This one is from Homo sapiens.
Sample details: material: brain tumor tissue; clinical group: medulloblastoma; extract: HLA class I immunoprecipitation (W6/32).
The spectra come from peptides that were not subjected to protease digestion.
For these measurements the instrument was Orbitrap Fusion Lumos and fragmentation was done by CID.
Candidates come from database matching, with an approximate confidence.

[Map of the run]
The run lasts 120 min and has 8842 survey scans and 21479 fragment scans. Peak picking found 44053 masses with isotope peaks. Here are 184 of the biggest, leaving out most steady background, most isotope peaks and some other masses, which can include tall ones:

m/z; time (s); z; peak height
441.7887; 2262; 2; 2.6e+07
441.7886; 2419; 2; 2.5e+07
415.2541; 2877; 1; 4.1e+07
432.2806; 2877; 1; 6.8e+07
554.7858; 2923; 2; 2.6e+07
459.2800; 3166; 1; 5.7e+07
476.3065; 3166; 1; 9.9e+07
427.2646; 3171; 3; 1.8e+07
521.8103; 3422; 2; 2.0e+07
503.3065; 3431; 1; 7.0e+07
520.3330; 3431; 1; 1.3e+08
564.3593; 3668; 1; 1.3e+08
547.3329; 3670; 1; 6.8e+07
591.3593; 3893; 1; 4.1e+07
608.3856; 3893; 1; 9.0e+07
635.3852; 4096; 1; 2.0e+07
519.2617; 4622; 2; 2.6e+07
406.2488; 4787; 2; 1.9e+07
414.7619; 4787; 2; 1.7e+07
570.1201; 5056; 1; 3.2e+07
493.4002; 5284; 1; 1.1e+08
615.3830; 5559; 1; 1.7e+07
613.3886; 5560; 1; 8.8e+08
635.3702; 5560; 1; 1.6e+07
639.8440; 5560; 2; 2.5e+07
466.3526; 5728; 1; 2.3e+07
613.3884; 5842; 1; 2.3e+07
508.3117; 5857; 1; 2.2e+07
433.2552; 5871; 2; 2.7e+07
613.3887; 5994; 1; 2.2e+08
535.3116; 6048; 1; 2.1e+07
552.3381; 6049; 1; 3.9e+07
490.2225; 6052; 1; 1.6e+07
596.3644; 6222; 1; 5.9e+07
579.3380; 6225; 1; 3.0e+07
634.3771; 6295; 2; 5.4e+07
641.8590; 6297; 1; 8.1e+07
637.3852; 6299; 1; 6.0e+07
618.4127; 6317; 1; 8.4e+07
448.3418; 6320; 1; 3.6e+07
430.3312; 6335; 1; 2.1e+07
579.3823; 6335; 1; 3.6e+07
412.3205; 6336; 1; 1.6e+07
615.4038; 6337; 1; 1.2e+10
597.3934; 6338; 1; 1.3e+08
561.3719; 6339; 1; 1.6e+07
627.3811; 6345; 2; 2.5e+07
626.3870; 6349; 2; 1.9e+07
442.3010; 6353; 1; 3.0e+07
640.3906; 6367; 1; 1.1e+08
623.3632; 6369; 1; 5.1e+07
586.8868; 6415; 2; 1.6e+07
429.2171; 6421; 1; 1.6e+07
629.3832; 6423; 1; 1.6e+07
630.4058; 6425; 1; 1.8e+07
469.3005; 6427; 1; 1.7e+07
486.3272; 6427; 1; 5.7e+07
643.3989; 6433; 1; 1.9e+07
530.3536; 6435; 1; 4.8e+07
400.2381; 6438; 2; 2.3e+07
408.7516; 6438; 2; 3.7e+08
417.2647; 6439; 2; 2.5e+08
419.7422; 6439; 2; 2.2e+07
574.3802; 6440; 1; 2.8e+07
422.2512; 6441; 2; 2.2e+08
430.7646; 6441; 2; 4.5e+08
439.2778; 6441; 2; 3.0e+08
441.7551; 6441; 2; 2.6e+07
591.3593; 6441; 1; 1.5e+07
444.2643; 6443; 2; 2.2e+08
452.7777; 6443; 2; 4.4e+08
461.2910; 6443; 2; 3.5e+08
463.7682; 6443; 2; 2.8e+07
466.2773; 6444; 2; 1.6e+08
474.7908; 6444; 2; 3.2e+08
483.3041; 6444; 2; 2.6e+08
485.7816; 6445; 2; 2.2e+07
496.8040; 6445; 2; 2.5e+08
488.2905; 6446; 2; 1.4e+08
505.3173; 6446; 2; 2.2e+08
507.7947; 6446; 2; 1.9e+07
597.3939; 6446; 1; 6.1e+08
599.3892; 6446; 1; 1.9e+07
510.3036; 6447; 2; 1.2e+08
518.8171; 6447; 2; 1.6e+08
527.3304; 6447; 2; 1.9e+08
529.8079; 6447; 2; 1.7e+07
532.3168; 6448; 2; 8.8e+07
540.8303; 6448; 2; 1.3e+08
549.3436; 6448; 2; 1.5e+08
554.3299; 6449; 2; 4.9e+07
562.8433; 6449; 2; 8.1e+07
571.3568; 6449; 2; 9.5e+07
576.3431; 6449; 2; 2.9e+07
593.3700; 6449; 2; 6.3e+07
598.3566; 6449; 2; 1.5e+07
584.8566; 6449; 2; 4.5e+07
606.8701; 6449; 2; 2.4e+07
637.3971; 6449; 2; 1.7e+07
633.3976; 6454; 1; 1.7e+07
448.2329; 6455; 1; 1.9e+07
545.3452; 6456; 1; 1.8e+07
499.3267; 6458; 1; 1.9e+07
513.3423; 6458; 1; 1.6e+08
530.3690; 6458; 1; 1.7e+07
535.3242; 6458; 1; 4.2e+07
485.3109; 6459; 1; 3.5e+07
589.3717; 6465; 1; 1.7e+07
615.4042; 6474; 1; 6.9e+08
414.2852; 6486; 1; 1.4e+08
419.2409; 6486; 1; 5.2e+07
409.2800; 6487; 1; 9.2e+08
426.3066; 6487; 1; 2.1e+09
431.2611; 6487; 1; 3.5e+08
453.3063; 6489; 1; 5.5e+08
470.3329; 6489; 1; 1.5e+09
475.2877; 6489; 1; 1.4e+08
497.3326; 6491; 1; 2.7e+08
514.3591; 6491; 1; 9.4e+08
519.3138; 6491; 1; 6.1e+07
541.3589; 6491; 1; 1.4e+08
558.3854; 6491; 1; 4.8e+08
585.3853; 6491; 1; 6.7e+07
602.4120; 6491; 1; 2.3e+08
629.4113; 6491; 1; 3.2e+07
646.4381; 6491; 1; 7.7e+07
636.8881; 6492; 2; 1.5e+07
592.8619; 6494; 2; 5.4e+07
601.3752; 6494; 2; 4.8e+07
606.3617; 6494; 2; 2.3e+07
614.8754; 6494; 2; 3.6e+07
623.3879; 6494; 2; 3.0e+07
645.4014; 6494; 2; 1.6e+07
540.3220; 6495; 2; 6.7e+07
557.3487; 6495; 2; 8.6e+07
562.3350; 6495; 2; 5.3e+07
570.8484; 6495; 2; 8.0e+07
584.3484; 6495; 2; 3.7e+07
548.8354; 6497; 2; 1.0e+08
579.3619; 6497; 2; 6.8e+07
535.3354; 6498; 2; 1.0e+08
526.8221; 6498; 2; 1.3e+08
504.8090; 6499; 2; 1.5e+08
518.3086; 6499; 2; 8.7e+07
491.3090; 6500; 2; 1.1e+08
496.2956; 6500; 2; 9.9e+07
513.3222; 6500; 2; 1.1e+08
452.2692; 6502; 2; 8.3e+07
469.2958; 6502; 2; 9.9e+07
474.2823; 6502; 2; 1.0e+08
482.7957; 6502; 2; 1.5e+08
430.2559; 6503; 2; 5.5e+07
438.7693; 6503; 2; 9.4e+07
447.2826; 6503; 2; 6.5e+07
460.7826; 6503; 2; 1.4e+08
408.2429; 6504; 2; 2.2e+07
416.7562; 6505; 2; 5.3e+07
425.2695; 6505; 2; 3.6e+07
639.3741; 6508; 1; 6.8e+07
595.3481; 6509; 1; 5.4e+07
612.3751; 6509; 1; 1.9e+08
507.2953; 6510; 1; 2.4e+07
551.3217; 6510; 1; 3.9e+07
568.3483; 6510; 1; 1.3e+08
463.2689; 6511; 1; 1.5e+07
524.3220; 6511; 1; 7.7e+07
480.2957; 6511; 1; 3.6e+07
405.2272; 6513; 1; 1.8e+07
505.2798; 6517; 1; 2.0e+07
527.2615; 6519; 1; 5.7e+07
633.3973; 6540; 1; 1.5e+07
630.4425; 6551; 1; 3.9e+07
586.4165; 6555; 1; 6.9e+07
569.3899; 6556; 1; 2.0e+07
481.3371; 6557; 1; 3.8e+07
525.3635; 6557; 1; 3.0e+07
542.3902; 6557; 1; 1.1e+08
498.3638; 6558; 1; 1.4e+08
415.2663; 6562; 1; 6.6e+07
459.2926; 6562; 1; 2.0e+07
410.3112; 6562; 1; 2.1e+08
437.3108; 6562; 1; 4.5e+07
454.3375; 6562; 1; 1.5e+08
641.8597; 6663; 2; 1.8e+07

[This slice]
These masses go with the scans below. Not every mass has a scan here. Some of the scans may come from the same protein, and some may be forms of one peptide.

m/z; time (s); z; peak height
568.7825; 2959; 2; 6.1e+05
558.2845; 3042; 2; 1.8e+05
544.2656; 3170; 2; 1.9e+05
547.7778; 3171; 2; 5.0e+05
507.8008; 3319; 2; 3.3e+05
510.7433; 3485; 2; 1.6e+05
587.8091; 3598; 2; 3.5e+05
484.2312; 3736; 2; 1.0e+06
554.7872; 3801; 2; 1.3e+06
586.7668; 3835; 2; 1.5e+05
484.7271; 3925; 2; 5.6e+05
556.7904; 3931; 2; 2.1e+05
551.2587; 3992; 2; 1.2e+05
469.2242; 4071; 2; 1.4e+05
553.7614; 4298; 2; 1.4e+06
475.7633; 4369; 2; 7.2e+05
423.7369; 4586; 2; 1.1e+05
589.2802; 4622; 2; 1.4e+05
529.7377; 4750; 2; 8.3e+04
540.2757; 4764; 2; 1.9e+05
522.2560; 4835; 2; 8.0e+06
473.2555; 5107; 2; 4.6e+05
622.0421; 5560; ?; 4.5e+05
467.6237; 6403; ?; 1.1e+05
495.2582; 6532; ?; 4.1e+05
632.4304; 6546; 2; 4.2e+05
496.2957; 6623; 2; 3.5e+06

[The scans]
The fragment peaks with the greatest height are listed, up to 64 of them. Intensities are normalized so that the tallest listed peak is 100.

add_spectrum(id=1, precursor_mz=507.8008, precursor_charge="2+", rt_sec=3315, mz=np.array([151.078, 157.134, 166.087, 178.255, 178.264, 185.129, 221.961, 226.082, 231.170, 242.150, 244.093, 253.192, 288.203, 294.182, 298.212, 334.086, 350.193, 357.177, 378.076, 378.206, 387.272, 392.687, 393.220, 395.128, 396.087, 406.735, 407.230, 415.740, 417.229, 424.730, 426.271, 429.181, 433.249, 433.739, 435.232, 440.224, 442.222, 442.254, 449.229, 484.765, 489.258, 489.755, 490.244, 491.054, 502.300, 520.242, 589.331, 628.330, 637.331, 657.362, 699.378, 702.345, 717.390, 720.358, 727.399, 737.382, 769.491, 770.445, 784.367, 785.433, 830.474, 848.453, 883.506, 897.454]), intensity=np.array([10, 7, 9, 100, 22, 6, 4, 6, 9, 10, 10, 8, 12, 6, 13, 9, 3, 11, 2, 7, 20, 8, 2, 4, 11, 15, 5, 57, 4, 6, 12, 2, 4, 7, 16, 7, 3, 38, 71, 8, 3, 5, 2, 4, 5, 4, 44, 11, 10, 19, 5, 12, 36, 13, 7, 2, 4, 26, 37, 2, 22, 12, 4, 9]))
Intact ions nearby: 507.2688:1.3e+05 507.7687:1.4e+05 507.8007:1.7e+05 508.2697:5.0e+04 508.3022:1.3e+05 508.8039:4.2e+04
Marked peaks:
| m/z | ion |
|---|---|
| 288.20 | y2 +RL |
| 387.27 | y3 +V |
| 502.30 | y4 +D |
| 589.33 | y5 +S |
| 717.39 | y6 +Q |
| 830.47 | y7 +L |
| 415.74 | y7 2+ |
| 185.13 | b2 +AL |
| 298.21 | b3 +L |
| 426.27 | b4 +Q |
| 628.33 | b6 +SD |
| 727.40 | b7 +V |
| 883.51 | b8 +R |
| 442.25 | b8 2+ |
| 699.38 | y6-H2O |
| 350.19 | y6-H2O 2+ |
| 406.74 | y7-H2O 2+ |
| 407.23 | y7-NH3 2+ |
| 433.25 | b8-H2O 2+ |
| 433.74 | b8-NH3 2+ |
| 157.13 | a2 |
Best match: ALLQSDVRL, probability 0.99
Looks chimeric with: NEIYTVKF [z=2] - y1 166.09, b2 244.09, y2 294.18, b3 357.18, b4 520.24, y5 657.36, b6 720.36, y6 770.45, b7 848.45

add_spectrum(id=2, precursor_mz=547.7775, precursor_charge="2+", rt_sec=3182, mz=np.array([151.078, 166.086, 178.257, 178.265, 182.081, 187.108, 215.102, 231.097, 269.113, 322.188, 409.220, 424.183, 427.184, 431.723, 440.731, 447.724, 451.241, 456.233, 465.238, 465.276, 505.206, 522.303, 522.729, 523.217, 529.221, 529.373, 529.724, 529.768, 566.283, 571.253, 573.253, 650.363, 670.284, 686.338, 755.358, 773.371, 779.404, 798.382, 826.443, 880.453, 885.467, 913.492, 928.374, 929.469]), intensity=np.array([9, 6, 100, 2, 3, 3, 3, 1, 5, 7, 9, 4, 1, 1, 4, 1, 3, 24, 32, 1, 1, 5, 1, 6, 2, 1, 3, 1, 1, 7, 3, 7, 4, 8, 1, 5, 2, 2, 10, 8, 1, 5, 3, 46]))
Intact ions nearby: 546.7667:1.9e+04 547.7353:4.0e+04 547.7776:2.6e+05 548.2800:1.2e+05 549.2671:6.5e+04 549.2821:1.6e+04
Marked peaks:
| m/z | ion |
|---|---|
| 166.09 | y1 +F |
| 322.19 | y2 +R |
| 409.22 | y3 +S |
| 522.30 | y4 +I |
| 650.36 | y5 +Q |
| 779.40 | y6 +E |
| 880.45 | y7 +T |
| 440.73 | y7 2+ |
| 215.10 | b2 +DV |
| 573.25 | b5 +TEQ |
| 686.34 | b6 +I |
| 773.37 | b7 +S |
| 929.47 | b8 +R |
| 465.24 | b8 2+ |
| 431.72 | y7-H2O 2+ |
| 427.18 | b4-H2O |
| 755.36 | b7-H2O |
| 456.23 | b8-H2O 2+ |
| 187.11 | a2 |
| 231.10 | int. TE |
Best match: DVTEQISRF, probability 0.99

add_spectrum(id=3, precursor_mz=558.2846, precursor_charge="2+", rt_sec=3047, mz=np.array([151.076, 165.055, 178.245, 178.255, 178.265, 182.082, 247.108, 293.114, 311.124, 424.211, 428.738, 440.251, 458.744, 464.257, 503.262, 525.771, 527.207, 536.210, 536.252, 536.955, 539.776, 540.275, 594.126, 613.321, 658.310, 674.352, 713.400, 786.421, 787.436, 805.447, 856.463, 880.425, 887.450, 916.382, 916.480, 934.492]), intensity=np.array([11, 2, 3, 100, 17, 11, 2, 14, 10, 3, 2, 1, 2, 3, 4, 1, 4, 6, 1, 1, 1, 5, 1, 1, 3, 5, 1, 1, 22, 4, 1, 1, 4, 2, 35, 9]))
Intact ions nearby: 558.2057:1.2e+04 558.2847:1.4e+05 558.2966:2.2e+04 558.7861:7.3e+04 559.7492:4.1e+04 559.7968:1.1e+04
Marked peaks:
| m/z | ion |
|---|---|
| 182.08 | y1 +Y |
| 311.12 | y2 +E |
| 424.21 | y3 +I |
| 658.31 | y5 +SF |
| 887.45 | y7 +TK |
| 805.45 | b7 |
| 934.49 | b8 +E |
| 293.11 | y2-H2O |
| 440.25 | b4-H2O |
| 674.35 | b6-H2O |
| 787.44 | b7-H2O |
| 916.48 | b8-H2O |
| 458.74 | b8-H2O 2+ |
Best match: EVTKSFIEY, probability 0.99

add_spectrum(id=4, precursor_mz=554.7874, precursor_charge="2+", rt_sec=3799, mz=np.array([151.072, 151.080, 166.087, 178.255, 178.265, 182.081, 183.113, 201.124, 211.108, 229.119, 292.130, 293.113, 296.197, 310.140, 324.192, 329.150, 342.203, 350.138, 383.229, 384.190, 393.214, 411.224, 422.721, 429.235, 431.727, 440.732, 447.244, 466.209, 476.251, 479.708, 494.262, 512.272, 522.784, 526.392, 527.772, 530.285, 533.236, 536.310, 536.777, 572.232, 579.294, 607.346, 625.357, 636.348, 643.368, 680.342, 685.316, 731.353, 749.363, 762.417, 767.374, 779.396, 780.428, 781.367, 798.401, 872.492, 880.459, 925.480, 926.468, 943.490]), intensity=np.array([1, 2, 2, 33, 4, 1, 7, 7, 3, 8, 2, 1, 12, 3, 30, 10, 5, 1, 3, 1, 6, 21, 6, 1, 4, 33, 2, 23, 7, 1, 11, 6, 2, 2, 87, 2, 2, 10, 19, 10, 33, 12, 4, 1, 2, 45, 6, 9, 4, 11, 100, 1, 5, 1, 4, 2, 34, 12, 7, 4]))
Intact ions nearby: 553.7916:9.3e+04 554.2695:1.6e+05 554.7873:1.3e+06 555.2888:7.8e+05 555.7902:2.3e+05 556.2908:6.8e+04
Marked peaks:
| m/z | ion |
|---|---|
| 166.09 | y1 +F |
| 329.15 | y2 +Y |
| 466.21 | y3 +H |
| 579.29 | y4 +L |
| 680.34 | y5 +T |
| 767.37 | y6 +S |
| 384.19 | y6 2+ |
| 880.46 | y7 +I |
| 440.73 | y7 2+ |
| 229.12 | b2 +EV |
| 342.20 | b3 +I |
| 429.24 | b4 +S |
| 530.29 | b5 +T |
| 643.37 | b6 +L |
| 780.43 | b7 +H |
| 943.49 | b8 +Y |
| 749.36 | y6-H2O |
| 431.73 | y7-H2O 2+ |
| 211.11 | b2-H2O |
| 324.19 | b3-H2O |
| 411.22 | b4-H2O |
| 512.27 | b5-H2O |
| 625.36 | b6-H2O |
| 762.42 | b7-H2O |
| 925.48 | b8-H2O |
| 201.12 | a2 |
Best match: EVISTLHYF, probability 0.99

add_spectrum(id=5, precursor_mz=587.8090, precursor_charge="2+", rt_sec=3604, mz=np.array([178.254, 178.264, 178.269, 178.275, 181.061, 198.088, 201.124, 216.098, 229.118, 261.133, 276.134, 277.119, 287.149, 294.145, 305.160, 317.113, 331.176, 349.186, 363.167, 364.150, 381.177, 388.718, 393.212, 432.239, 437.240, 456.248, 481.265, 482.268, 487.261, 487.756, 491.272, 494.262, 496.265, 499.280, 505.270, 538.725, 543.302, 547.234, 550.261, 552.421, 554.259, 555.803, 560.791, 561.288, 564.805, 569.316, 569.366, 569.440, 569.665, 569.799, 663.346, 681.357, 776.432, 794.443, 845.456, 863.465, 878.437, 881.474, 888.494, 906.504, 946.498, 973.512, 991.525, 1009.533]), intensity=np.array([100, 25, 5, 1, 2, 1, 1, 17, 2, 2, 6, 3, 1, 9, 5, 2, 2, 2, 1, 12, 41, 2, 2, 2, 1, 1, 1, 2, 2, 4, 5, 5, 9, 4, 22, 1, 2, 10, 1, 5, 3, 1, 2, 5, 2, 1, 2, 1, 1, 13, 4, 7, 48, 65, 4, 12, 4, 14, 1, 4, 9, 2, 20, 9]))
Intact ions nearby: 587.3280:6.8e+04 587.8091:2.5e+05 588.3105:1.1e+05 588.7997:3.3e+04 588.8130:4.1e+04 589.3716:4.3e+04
Marked peaks:
| m/z | ion |
|---|---|
| 294.15 | y2 +QF |
| 381.18 | y3 +S |
| 494.26 | y4 +L |
| 845.46 | y7 +THI |
| 946.50 | y8 +T |
| 229.12 | b2 +EV |
| 681.36 | b6 |
| 794.44 | b7 +L |
| 881.47 | b8 +S |
| 1009.53 | b9 +Q |
| 505.27 | b9 2+ |
| 276.13 | y2-H2O |
| 277.12 | y2-NH3 |
| 363.17 | y3-H2O |
| 364.15 | y3-NH3 |
| 550.26 | b5-H2O |
| 663.35 | b6-H2O |
| 776.43 | b7-H2O |
| 388.72 | b7-H2O 2+ |
| 863.47 | b8-H2O |
| 432.24 | b8-H2O 2+ |
| 991.53 | b9-H2O |
| 496.27 | b9-H2O 2+ |
| 201.12 | a2 |
| 198.09 | int. SQ-H2O |
| 216.10 | int. SQ |
Best match: EVTTHILSQF, probability 0.99

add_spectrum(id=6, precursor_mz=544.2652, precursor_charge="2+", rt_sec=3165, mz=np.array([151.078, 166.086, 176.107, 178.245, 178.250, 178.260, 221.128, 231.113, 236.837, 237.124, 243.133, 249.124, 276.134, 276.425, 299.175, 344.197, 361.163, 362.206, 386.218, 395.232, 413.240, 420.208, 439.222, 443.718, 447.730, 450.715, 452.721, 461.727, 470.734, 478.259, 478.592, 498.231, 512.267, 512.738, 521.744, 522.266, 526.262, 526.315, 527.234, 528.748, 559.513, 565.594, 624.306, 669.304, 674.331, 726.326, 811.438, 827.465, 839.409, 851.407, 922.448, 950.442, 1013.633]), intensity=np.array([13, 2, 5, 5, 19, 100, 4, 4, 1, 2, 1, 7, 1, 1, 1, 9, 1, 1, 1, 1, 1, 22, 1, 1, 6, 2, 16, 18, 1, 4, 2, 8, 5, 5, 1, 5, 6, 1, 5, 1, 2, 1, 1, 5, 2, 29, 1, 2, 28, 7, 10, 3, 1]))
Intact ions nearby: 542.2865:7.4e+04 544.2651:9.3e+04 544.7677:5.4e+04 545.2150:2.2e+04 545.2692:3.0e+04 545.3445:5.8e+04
Marked peaks:
| m/z | ion |
|---|---|
| 166.09 | y1 +F |
| 237.12 | y2 +A |
| 522.27 | y4 +RE |
| 669.30 | y5 +M[Oxidation] |
| 726.33 | y6 +G |
| 839.41 | y7 +I |
| 420.21 | y7 2+ |
| 470.73 | y8 2+ +T |
| 249.12 | b2 +FT |
| 362.21 | b3 +I |
| 851.41 | b7 |
| 922.45 | b8 +A |
| 461.73 | b8 2+ |
| 231.11 | b2-H2O |
| 344.20 | b3-H2O |
| 452.72 | b8-H2O 2+ |
| 221.13 | a2 |
| 512.27 | precursor-CH4SO 2+ |
| 361.16 | int. GM[Oxidation]R |
Best match: FTIGM[Oxidation]REAF, probability 0.99

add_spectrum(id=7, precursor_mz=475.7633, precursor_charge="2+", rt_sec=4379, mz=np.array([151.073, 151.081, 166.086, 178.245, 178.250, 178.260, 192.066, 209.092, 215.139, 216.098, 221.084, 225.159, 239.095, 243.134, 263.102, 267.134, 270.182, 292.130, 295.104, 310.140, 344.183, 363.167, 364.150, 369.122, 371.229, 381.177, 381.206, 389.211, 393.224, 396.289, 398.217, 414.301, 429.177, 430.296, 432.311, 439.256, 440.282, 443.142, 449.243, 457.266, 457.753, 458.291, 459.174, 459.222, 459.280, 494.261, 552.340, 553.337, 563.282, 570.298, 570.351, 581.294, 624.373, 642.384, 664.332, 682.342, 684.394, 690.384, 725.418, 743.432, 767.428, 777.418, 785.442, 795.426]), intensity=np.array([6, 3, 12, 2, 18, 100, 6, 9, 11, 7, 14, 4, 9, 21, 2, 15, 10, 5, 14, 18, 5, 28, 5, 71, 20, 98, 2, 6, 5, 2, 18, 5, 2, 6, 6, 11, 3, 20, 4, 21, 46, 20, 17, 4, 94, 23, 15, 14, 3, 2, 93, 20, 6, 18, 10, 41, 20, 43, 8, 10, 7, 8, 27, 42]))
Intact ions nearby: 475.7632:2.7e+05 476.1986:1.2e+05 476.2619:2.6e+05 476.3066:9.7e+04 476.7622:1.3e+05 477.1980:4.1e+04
Marked peaks:
| m/z | ion |
|---|---|
| 166.09 | y1 +F |
| 267.13 | y2 +T |
| 381.18 | y3 +N |
| 494.26 | y4 +I |
| 243.13 | b2 +IE |
| 344.18 | b3 +T |
| 457.27 | b4 +I |
| 570.35 | b5 +I |
| 684.39 | b6 +N |
| 785.44 | b7 +T |
| 363.17 | y3-H2O |
| 364.15 | y3-NH3 |
| 690.38 | y6-H2O |
| 439.26 | b4-H2O |
| 552.34 | b5-H2O |
| 767.43 | b7-H2O |
| 215.14 | a2 |
Best match: IETIINTF, probability 0.99

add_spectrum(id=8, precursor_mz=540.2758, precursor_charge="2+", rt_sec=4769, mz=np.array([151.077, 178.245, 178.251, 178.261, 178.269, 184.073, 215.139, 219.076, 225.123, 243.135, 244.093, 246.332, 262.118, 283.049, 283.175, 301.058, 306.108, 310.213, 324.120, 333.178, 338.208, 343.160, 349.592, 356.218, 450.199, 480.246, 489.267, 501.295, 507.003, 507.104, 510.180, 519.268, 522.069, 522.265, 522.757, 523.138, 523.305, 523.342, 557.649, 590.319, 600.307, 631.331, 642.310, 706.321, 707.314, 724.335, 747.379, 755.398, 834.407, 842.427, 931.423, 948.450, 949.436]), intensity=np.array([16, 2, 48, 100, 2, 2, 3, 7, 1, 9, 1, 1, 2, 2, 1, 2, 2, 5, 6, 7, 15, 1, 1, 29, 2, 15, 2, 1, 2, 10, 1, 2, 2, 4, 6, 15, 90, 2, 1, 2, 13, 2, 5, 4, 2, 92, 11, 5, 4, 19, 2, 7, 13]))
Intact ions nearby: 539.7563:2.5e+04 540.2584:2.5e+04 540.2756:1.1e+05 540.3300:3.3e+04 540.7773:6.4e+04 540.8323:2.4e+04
Marked peaks:
| m/z | ion |
|---|---|
| 333.18 | y3 +SNL |
| 480.25 | y4 +F |
| 724.34 | y6 +PM[Oxidation] |
| 243.14 | b2 +EI |
| 356.22 | b3 +I |
| 600.31 | b5 +PM[Oxidation] |
| 747.38 | b6 +F |
| 834.41 | b7 +S |
| 948.45 | b8 +N |
| 706.32 | y6-H2O |
| 707.31 | y6-NH3 |
| 225.12 | b2-H2O |
| 338.21 | b3-H2O |
| 931.42 | b8-NH3 |
| 215.14 | a2 |
Best match: EIIPM[Oxidation]FSNL, probability 0.99

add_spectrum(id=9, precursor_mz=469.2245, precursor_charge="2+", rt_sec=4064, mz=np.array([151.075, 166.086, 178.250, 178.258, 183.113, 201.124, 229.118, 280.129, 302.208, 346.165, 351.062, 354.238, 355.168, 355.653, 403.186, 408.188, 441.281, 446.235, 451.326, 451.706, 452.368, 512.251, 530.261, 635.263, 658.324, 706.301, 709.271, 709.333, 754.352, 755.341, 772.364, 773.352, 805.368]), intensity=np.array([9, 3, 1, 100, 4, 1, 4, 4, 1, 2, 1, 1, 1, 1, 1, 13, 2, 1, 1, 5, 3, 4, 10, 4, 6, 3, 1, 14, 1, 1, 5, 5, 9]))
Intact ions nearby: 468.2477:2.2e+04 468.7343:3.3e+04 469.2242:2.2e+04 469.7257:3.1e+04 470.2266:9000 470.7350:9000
Marked peaks:
| m/z | ion |
|---|---|
| 166.09 | y1 +F |
| 280.13 | y2 +N |
| 408.19 | y4 +GA |
| 709.33 | y7 +PGF |
| 229.12 | b2 +EV |
| 530.26 | b5 +PGF |
| 658.32 | b7 +GA |
| 772.36 | b8 +N |
| 512.25 | b5-H2O |
| 754.35 | b8-H2O |
| 755.34 | b8-NH3 |
| 201.12 | a2 |
Best match: EVPGFGANF, probability 0.99

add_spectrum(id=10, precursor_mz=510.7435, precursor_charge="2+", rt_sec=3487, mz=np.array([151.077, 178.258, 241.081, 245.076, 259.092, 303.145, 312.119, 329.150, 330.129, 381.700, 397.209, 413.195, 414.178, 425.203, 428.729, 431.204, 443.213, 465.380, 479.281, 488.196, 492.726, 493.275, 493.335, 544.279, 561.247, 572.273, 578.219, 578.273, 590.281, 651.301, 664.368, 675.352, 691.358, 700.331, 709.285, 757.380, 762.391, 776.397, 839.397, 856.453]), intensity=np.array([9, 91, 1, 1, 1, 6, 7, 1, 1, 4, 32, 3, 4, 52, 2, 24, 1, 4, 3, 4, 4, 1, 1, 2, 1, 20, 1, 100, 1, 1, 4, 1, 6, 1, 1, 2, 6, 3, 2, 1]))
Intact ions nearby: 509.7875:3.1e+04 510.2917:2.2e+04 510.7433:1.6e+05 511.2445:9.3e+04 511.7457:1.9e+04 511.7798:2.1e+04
Marked peaks:
| m/z | ion |
|---|---|
| 303.15 | y2 +HF |
| 431.20 | y3 +Q |
| 578.27 | y4 +F |
| 691.36 | y5 +L |
| 762.39 | y6 +A |
| 381.70 | y6 2+ |
| 259.09 | b2 +EE |
| 330.13 | b3 +A |
| 443.21 | b4 +L |
| 590.28 | b5 +F |
| 413.20 | y3-H2O |
| 414.18 | y3-NH3 |
| 561.25 | y4-NH3 |
| 241.08 | b2-H2O |
| 312.12 | b3-H2O |
| 425.20 | b4-H2O |
| 572.27 | b5-H2O |
| 700.33 | b6-H2O |
Best match: EEALFQHF, probability 0.99

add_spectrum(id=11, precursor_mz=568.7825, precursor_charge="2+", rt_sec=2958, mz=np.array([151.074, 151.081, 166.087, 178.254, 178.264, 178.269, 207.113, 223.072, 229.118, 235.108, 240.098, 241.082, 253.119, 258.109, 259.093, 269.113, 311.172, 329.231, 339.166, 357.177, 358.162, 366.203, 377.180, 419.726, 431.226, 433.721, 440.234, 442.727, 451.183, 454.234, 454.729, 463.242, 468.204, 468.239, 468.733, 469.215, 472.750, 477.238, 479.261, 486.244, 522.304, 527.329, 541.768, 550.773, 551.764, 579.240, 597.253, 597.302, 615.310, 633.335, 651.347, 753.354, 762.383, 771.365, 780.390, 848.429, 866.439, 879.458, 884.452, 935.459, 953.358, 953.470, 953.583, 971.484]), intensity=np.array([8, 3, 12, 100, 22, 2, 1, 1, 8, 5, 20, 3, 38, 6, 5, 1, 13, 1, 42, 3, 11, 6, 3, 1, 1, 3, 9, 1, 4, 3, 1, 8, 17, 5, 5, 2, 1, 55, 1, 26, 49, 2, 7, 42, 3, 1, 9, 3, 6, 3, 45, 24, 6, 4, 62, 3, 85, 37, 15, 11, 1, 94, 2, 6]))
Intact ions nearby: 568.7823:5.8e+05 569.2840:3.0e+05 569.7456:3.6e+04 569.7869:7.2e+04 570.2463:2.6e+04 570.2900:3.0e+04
Marked peaks:
| m/z | ion |
|---|---|
| 166.09 | y1 +F |
| 253.12 | y2 +S |
| 366.20 | y3 +L |
| 522.30 | y4 +R |
| 651.35 | y5 +E |
| 780.39 | y6 +E |
| 879.46 | y7 +V |
| 440.23 | y7 2+ |
| 258.11 | b2 +EQ |
| 357.18 | b3 +V |
| 771.37 | b6 +EER |
| 884.45 | b7 +L |
| 442.73 | b7 2+ |
| 971.48 | b8 +S |
| 486.24 | b8 2+ |
| 235.11 | y2-H2O |
| 633.34 | y5-H2O |
| 762.38 | y6-H2O |
| 431.23 | y7-H2O 2+ |
| 240.10 | b2-H2O |
| 241.08 | b2-NH3 |
| 339.17 | b3-H2O |
| 597.25 | b5-H2O |
| 753.35 | b6-H2O |
| 377.18 | b6-H2O 2+ |
| 866.44 | b7-H2O |
| 433.72 | b7-H2O 2+ |
| 953.47 | b8-H2O |
| 477.24 | b8-H2O 2+ |
| 229.12 | int. VE |
| 259.09 | int. EE |
| 358.16 | int. VEE |
Best match: EQVEERLSF, probability 0.99

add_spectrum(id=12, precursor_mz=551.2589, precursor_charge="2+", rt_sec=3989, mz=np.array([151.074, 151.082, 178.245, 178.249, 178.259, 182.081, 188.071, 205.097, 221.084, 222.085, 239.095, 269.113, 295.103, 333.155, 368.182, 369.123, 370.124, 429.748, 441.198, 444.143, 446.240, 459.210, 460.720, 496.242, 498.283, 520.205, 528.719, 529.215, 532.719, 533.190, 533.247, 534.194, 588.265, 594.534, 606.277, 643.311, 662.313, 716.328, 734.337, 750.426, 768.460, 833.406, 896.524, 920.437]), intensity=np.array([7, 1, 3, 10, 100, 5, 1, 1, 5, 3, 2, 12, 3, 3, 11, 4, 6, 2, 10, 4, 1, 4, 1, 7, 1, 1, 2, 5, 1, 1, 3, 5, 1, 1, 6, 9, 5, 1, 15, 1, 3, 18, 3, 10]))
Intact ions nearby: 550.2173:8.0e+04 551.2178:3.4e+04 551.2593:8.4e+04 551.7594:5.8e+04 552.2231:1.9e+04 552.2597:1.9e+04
Marked peaks:
| m/z | ion |
|---|---|
| 182.08 | y1 +Y |
| 269.11 | y2 +S |
| 368.18 | y3 +V |
| 496.24 | y4 +Q |
| 643.31 | y5 +F |
| 459.21 | b4 |
| 606.28 | b5 +F |
| 734.34 | b6 +Q |
| 833.41 | b7 +V |
| 920.44 | b8 +S |
| 441.20 | b4-H2O |
| 588.27 | b5-H2O |
| 716.33 | b6-H2O |
Best match: EETVFQVSY, probability 0.99

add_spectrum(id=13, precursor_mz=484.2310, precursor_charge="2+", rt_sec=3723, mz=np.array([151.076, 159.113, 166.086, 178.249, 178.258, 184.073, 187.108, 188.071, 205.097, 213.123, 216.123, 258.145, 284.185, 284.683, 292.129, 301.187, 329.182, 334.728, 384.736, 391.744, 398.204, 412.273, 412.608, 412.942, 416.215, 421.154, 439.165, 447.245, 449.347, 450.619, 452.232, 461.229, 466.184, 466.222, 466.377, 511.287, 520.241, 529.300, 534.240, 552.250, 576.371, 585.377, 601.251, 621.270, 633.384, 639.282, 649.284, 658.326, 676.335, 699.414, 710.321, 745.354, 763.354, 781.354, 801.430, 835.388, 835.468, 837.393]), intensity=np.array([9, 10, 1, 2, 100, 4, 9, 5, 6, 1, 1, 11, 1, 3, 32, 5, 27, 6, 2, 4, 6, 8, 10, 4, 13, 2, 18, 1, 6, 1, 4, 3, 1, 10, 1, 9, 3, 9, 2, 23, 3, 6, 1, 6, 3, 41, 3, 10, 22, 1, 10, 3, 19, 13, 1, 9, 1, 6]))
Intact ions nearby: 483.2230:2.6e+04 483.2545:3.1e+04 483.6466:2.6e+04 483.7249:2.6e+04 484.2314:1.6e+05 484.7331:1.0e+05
Marked peaks:
| m/z | ion |
|---|---|
| 205.10 | y1 +W |
| 292.13 | y2 +S |
| 439.17 | y3 +M[Oxidation] |
| 552.25 | y4 +L |
| 639.28 | y5 +S |
| 710.32 | y6 +A |
| 781.35 | y7 +A |
| 187.11 | b2 +SV |
| 258.15 | b3 +A |
| 329.18 | b4 +A |
| 416.22 | b5 +S |
| 529.30 | b6 +L |
| 676.34 | b7 +M[Oxidation] |
| 421.15 | y3-H2O |
| 534.24 | y4-H2O |
| 621.27 | y5-H2O |
| 398.20 | b5-H2O |
| 511.29 | b6-H2O |
| 658.33 | b7-H2O |
| 745.35 | b8-H2O |
| 159.11 | a2 |
| 301.19 | a4 |
| 452.23 | precursor-CH4SO 2+ |
Best match: SVAASLM[Oxidation]SW, probability 0.99

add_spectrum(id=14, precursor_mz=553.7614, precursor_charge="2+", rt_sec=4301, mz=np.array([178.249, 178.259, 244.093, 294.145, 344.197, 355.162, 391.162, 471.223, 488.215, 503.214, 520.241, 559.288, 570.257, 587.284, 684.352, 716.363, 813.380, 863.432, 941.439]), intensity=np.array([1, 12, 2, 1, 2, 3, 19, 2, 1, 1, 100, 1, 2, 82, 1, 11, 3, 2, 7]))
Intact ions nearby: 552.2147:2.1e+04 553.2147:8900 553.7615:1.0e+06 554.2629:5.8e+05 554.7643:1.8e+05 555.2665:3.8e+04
Marked peaks:
| m/z | ion |
|---|---|
| 294.15 | y2 +QF |
| 520.24 | y4 +PE |
| 716.36 | y6 +PV |
| 863.43 | y7 +F |
| 244.09 | b2 +NE |
| 391.16 | b3 +F |
| 488.22 | b4 +P |
| 587.28 | b5 +V |
| 813.38 | b7 +PE |
| 941.44 | b8 +Q |
| 503.21 | y4-NH3 |
| 570.26 | b5-NH3 |
| 559.29 | a5 |
| 344.20 | int. FPV |
| 355.16 | int. PEQ |
Best match: NEFPVPEQF, probability 0.99

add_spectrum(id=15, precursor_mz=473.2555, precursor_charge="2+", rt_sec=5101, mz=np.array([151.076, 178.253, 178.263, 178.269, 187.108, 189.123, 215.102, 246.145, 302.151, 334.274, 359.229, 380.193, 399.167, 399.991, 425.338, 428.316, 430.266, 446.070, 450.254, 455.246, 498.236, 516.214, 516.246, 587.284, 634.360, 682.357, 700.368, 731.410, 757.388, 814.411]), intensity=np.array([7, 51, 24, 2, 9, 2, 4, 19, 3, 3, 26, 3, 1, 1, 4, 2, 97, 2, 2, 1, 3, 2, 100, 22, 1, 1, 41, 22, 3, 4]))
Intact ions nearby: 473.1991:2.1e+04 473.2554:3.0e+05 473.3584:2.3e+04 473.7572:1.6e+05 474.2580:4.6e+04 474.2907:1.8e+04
Marked peaks:
| m/z | ion |
|---|---|
| 189.12 | y2 +GL |
| 246.15 | y3 +G |
| 359.23 | y4 +I |
| 430.27 | y5 +A |
| 634.36 | y7 +GF |
| 731.41 | y8 +P |
| 215.10 | b2 +DV |
| 516.25 | b5 +PGF |
| 587.28 | b6 +A |
| 700.37 | b7 +I |
| 757.39 | b8 +G |
| 814.41 | b9 +G |
| 498.24 | b5-H2O |
| 682.36 | b7-H2O |
| 187.11 | a2 |
| 302.15 | int. PGF |
Best match: DVPGFAIGGL, probability 0.99

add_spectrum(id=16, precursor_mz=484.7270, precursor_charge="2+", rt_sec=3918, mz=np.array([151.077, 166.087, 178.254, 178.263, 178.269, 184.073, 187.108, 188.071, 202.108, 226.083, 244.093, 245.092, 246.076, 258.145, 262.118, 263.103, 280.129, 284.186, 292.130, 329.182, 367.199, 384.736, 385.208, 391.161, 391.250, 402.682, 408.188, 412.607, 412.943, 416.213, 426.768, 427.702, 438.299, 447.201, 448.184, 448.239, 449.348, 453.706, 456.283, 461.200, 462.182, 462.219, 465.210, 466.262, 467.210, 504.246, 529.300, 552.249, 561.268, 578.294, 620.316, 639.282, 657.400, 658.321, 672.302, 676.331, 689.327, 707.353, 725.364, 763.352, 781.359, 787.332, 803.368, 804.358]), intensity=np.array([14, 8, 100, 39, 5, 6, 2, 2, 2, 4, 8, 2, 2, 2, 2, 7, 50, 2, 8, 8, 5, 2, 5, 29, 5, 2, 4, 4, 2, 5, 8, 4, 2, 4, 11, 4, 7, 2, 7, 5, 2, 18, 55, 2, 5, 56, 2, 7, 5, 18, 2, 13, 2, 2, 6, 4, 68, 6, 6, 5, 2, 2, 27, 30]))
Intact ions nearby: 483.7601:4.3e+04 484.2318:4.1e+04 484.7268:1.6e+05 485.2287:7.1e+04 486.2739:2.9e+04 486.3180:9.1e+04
Marked peaks:
| m/z | ion |
|---|---|
| 166.09 | y1 +F |
| 280.13 | y2 +N |
| 408.19 | y3 +Q |
| 465.21 | y4 +G |
| 578.29 | y5 +L |
| 725.36 | y6 +F |
| 244.09 | b2 +NE |
| 391.16 | b3 +F |
| 504.25 | b4 +L |
| 561.27 | b5 +G |
| 689.33 | b6 +Q |
| 803.37 | b7 +N |
| 262.12 | y2-H2O |
| 263.10 | y2-NH3 |
| 447.20 | y4-H2O |
| 448.18 | y4-NH3 |
| 226.08 | b2-H2O |
| 672.30 | b6-NH3 |
Best match: NEFLGQNF, probability 0.99
Looks chimeric with: SVAASLM[Oxidation]SW [z=2] - b2 187.11, b3 258.15, y2 292.13, b4 329.18, b5 416.21, b6 529.30, y4 552.25, y5 639.28, b7 676.33, y7 781.36

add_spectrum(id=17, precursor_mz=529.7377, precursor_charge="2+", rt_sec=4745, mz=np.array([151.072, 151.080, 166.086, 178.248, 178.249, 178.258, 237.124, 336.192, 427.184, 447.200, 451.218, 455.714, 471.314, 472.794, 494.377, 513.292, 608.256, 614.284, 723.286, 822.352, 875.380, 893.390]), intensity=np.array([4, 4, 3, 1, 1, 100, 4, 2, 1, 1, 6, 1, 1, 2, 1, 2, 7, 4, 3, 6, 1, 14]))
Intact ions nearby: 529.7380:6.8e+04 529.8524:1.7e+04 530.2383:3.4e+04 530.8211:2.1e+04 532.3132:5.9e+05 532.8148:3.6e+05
Marked peaks:
| m/z | ion |
|---|---|
| 166.09 | y1 +F |
| 237.12 | y2 +A |
| 336.19 | y3 +V |
| 451.22 | y4 +D |
| 614.28 | y5 +Y |
| 608.26 | b5 |
| 723.29 | b6 +D |
| 822.35 | b7 +V |
| 893.39 | b8 +A |
| 427.18 | b4-H2O |
| 875.38 | b8-H2O |
Best match: DESIYDVAF, probability 0.99

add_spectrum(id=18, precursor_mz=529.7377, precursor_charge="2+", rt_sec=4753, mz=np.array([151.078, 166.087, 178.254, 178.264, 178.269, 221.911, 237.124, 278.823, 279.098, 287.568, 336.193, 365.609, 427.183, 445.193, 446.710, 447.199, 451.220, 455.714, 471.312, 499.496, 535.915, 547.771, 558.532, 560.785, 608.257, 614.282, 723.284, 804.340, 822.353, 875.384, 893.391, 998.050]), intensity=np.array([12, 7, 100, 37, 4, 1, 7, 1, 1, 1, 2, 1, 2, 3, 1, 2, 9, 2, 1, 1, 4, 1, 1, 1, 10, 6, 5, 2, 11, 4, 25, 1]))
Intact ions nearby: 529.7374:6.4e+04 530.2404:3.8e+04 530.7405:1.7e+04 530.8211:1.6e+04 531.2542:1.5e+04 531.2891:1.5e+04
The same precursor as scan 17 and at about the same time. Recurring here: scan 17's b6, b7, b8, y1, y2, y3, y4 and y5.
Marked peaks:
| m/z | ion |
|---|---|
| 166.09 | y1 +F |
| 237.12 | y2 +A |
| 336.19 | y3 +V |
| 451.22 | y4 +D |
| 614.28 | y5 +Y |
| 445.19 | b4 |
| 608.26 | b5 +Y |
| 723.28 | b6 +D |
| 822.35 | b7 +V |
| 893.39 | b8 +A |
| 427.18 | b4-H2O |
| 804.34 | b7-H2O |
| 875.38 | b8-H2O |
Best match: DESIYDVAF, probability 0.99

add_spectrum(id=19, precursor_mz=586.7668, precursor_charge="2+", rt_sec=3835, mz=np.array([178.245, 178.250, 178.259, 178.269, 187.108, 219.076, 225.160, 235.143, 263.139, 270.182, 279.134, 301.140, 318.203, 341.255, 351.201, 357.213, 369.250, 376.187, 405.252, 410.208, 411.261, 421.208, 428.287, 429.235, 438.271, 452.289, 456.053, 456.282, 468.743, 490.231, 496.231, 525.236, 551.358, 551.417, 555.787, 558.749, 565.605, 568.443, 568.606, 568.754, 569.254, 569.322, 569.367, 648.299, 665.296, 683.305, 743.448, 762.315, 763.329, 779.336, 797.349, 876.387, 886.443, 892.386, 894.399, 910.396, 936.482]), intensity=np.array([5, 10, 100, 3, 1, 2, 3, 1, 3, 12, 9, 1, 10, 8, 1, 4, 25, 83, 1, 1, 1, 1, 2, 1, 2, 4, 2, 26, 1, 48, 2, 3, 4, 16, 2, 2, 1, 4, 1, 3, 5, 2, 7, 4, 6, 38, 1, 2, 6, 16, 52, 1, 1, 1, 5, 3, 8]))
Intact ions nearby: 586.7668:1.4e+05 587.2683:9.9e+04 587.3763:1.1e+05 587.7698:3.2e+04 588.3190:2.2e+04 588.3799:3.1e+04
Marked peaks:
| m/z | ion |
|---|---|
| 279.13 | y2 +PY |
| 376.19 | y3 +P |
| 490.23 | y4 +N |
| 648.30 | y6 +GT |
| 763.33 | y7 +D |
| 910.40 | y8 +F |
| 263.14 | b2 +YV |
| 410.21 | b3 +F |
| 525.24 | b4 +D |
| 683.31 | b6 +GT |
| 797.35 | b7 +N |
| 894.40 | b8 +P |
| 892.39 | y8-H2O |
| 665.30 | b6-H2O |
| 779.34 | b7-H2O |
| 876.39 | b8-H2O |
| 235.14 | a2 |
Best match: YVFDGTNPPY, probability 0.99

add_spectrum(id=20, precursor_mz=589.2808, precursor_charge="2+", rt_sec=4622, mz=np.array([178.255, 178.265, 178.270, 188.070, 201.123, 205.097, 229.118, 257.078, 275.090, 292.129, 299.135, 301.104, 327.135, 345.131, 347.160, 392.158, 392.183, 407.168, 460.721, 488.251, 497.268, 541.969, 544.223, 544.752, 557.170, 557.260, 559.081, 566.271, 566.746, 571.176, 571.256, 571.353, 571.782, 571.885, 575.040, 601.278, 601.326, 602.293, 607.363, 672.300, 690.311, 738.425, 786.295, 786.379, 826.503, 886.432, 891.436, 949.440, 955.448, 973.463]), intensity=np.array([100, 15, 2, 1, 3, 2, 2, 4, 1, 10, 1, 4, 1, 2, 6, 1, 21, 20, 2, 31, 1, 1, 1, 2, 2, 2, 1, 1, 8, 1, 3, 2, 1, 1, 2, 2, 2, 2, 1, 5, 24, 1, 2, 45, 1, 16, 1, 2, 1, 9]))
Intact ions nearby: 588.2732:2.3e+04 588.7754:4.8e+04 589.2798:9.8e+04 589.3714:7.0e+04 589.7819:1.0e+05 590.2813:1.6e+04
Marked peaks:
| m/z | ion |
|---|---|
| 205.10 | y1 +W |
| 292.13 | y2 +S |
| 488.25 | y4 +PV |
| 602.29 | y5 +N |
| 786.38 | y7 +PS |
| 949.44 | y8 +Y |
| 229.12 | b2 +DL |
| 392.18 | b3 +Y |
| 690.31 | b6 +PSN |
| 886.43 | b8 +PV |
| 973.46 | b9 +S |
| 672.30 | b6-H2O |
| 955.45 | b9-H2O |
| 201.12 | a2 |
| 299.14 | int. PSN |
Best match: DLYPSNPVSW, probability 0.99

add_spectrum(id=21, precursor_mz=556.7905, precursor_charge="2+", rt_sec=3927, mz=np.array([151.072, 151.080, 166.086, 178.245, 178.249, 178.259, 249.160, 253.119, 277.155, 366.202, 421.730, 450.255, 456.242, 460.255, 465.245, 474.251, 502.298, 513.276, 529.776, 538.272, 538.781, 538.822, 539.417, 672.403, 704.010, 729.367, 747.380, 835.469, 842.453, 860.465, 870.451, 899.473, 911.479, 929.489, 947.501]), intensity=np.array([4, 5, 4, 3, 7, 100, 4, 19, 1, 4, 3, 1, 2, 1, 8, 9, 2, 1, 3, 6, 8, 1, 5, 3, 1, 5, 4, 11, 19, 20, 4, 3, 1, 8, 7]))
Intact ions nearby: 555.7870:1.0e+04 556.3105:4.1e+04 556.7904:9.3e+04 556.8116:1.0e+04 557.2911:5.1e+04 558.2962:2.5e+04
Marked peaks:
| m/z | ion |
|---|---|
| 166.09 | y1 +F |
| 253.12 | y2 +S |
| 366.20 | y3 +L |
| 870.45 | y7 |
| 513.28 | b4 |
| 747.38 | b6 +SF |
| 860.47 | b7 +L |
| 947.50 | b8 +S |
| 474.25 | b8 2+ |
| 729.37 | b6-H2O |
| 842.45 | b7-H2O |
| 421.73 | b7-H2O 2+ |
| 929.49 | b8-H2O |
| 465.25 | b8-H2O 2+ |
Best match: EINRSFLSF, probability 0.99

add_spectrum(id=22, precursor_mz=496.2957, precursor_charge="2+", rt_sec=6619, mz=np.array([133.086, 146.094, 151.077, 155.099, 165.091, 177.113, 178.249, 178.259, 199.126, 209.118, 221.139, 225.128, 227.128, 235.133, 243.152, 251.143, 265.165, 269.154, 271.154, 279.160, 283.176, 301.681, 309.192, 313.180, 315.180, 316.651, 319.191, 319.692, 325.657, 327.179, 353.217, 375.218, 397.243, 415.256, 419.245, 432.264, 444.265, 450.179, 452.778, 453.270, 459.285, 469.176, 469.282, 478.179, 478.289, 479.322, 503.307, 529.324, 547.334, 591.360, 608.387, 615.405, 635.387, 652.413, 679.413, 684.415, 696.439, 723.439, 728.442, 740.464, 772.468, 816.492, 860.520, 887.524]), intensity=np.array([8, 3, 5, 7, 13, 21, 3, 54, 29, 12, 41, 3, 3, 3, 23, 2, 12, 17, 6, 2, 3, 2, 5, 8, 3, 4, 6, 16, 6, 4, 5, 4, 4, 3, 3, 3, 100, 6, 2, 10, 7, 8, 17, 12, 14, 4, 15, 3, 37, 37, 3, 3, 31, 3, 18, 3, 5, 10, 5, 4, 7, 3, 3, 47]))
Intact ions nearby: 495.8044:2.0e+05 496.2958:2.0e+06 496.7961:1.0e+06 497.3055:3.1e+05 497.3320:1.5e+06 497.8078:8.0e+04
Marked peaks: none made
Best match: no confident match

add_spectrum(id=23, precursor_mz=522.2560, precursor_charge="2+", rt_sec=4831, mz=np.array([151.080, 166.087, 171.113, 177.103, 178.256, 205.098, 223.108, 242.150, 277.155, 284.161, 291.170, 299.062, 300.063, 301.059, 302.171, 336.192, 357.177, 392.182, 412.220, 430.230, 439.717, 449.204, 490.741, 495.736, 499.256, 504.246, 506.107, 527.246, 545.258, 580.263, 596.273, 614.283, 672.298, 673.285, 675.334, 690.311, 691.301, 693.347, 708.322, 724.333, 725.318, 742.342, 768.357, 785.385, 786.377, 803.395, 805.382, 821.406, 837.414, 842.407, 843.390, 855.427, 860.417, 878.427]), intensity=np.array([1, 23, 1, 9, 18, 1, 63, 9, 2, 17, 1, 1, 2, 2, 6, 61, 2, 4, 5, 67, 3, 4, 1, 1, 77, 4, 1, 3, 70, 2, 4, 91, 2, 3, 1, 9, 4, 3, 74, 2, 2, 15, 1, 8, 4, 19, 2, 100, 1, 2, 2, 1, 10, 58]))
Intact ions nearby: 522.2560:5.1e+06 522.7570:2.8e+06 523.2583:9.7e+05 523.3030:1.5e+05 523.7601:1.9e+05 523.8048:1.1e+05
Marked peaks:
| m/z | ion |
|---|---|
| 166.09 | y1 +F |
| 223.11 | y2 +G |
| 336.19 | y3 +L |
| 499.26 | y4 +Y |
| 614.28 | y5 +D |
| 742.34 | y6 +Q |
| 855.43 | y7 +I |
| 302.17 | b3 +STI |
| 430.23 | b4 +Q |
| 545.26 | b5 +D |
| 708.32 | b6 +Y |
| 821.41 | b7 +L |
| 878.43 | b8 +G |
| 205.10 | y2-H2O |
| 596.27 | y5-H2O |
| 724.33 | y6-H2O |
| 725.32 | y6-NH3 |
| 837.41 | y7-H2O |
| 284.16 | b3-H2O |
| 412.22 | b4-H2O |
| 527.25 | b5-H2O |
| 690.31 | b6-H2O |
| 691.30 | b6-NH3 |
| 803.40 | b7-H2O |
| 860.42 | b8-H2O |
| 171.11 | int. LG |
| 242.15 | int. IQ |
| 277.16 | int. YL |
| 357.18 | int. IQD |
| 392.18 | int. DYL |
| 449.20 | int. DYLG |
Best match: STIQDYLGF, probability 0.99

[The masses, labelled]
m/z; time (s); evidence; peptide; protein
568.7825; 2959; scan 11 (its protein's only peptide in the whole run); EQVEERLSF; NOP56 (rests on one peptide)
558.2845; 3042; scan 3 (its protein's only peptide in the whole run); EVTKSFIEY; KIF1A (rests on one peptide)
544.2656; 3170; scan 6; FTIGM[Oxidation]REAF; KLHL36
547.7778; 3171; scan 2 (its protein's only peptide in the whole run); DVTEQISRF; TAF1C (rests on one peptide)
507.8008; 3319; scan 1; ALLQSDVRL; PLEC
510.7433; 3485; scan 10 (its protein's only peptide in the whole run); EEALFQHF; SP110 (rests on one peptide)
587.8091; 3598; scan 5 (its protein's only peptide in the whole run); EVTTHILSQF; ZSWIM1 (rests on one peptide)
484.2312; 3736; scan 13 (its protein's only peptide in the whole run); SVAASLM[Oxidation]SW; IFI6 (rests on one peptide)
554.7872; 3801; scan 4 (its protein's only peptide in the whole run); EVISTLHYF; APPL2 (rests on one peptide)
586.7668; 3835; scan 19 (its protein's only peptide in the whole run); YVFDGTNPPY; MAT2B (rests on one peptide)
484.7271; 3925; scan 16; NEFLGQNF; ABCG2
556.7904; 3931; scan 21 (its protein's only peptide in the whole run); EINRSFLSF; DSE (rests on one peptide)
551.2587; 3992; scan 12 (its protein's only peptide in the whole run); EETVFQVSY; MARF1 (rests on one peptide)
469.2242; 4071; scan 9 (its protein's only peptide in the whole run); EVPGFGANF; CHD6 (rests on one peptide)
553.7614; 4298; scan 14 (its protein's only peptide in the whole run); NEFPVPEQF; CAP1 (rests on one peptide)
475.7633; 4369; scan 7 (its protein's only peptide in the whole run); IETIINTF; S100A9 (rests on one peptide)
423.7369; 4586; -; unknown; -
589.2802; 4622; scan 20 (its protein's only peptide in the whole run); DLYPSNPVSW; CDC16 (rests on one peptide)
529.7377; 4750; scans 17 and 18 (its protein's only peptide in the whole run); DESIYDVAF; STRN3 (rests on one peptide)
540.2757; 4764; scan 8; EIIPM[Oxidation]FSNL; PPP2R1A
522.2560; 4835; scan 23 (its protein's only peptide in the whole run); STIQDYLGF; AHR (rests on one peptide)
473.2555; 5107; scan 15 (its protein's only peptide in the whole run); DVPGFAIGGL; QTRT1 (rests on one peptide)
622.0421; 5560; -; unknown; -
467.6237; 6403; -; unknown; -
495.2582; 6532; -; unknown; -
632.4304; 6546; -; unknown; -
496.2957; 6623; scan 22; likely an ethoxylated polymer, one of a series with steps of C2H4O; -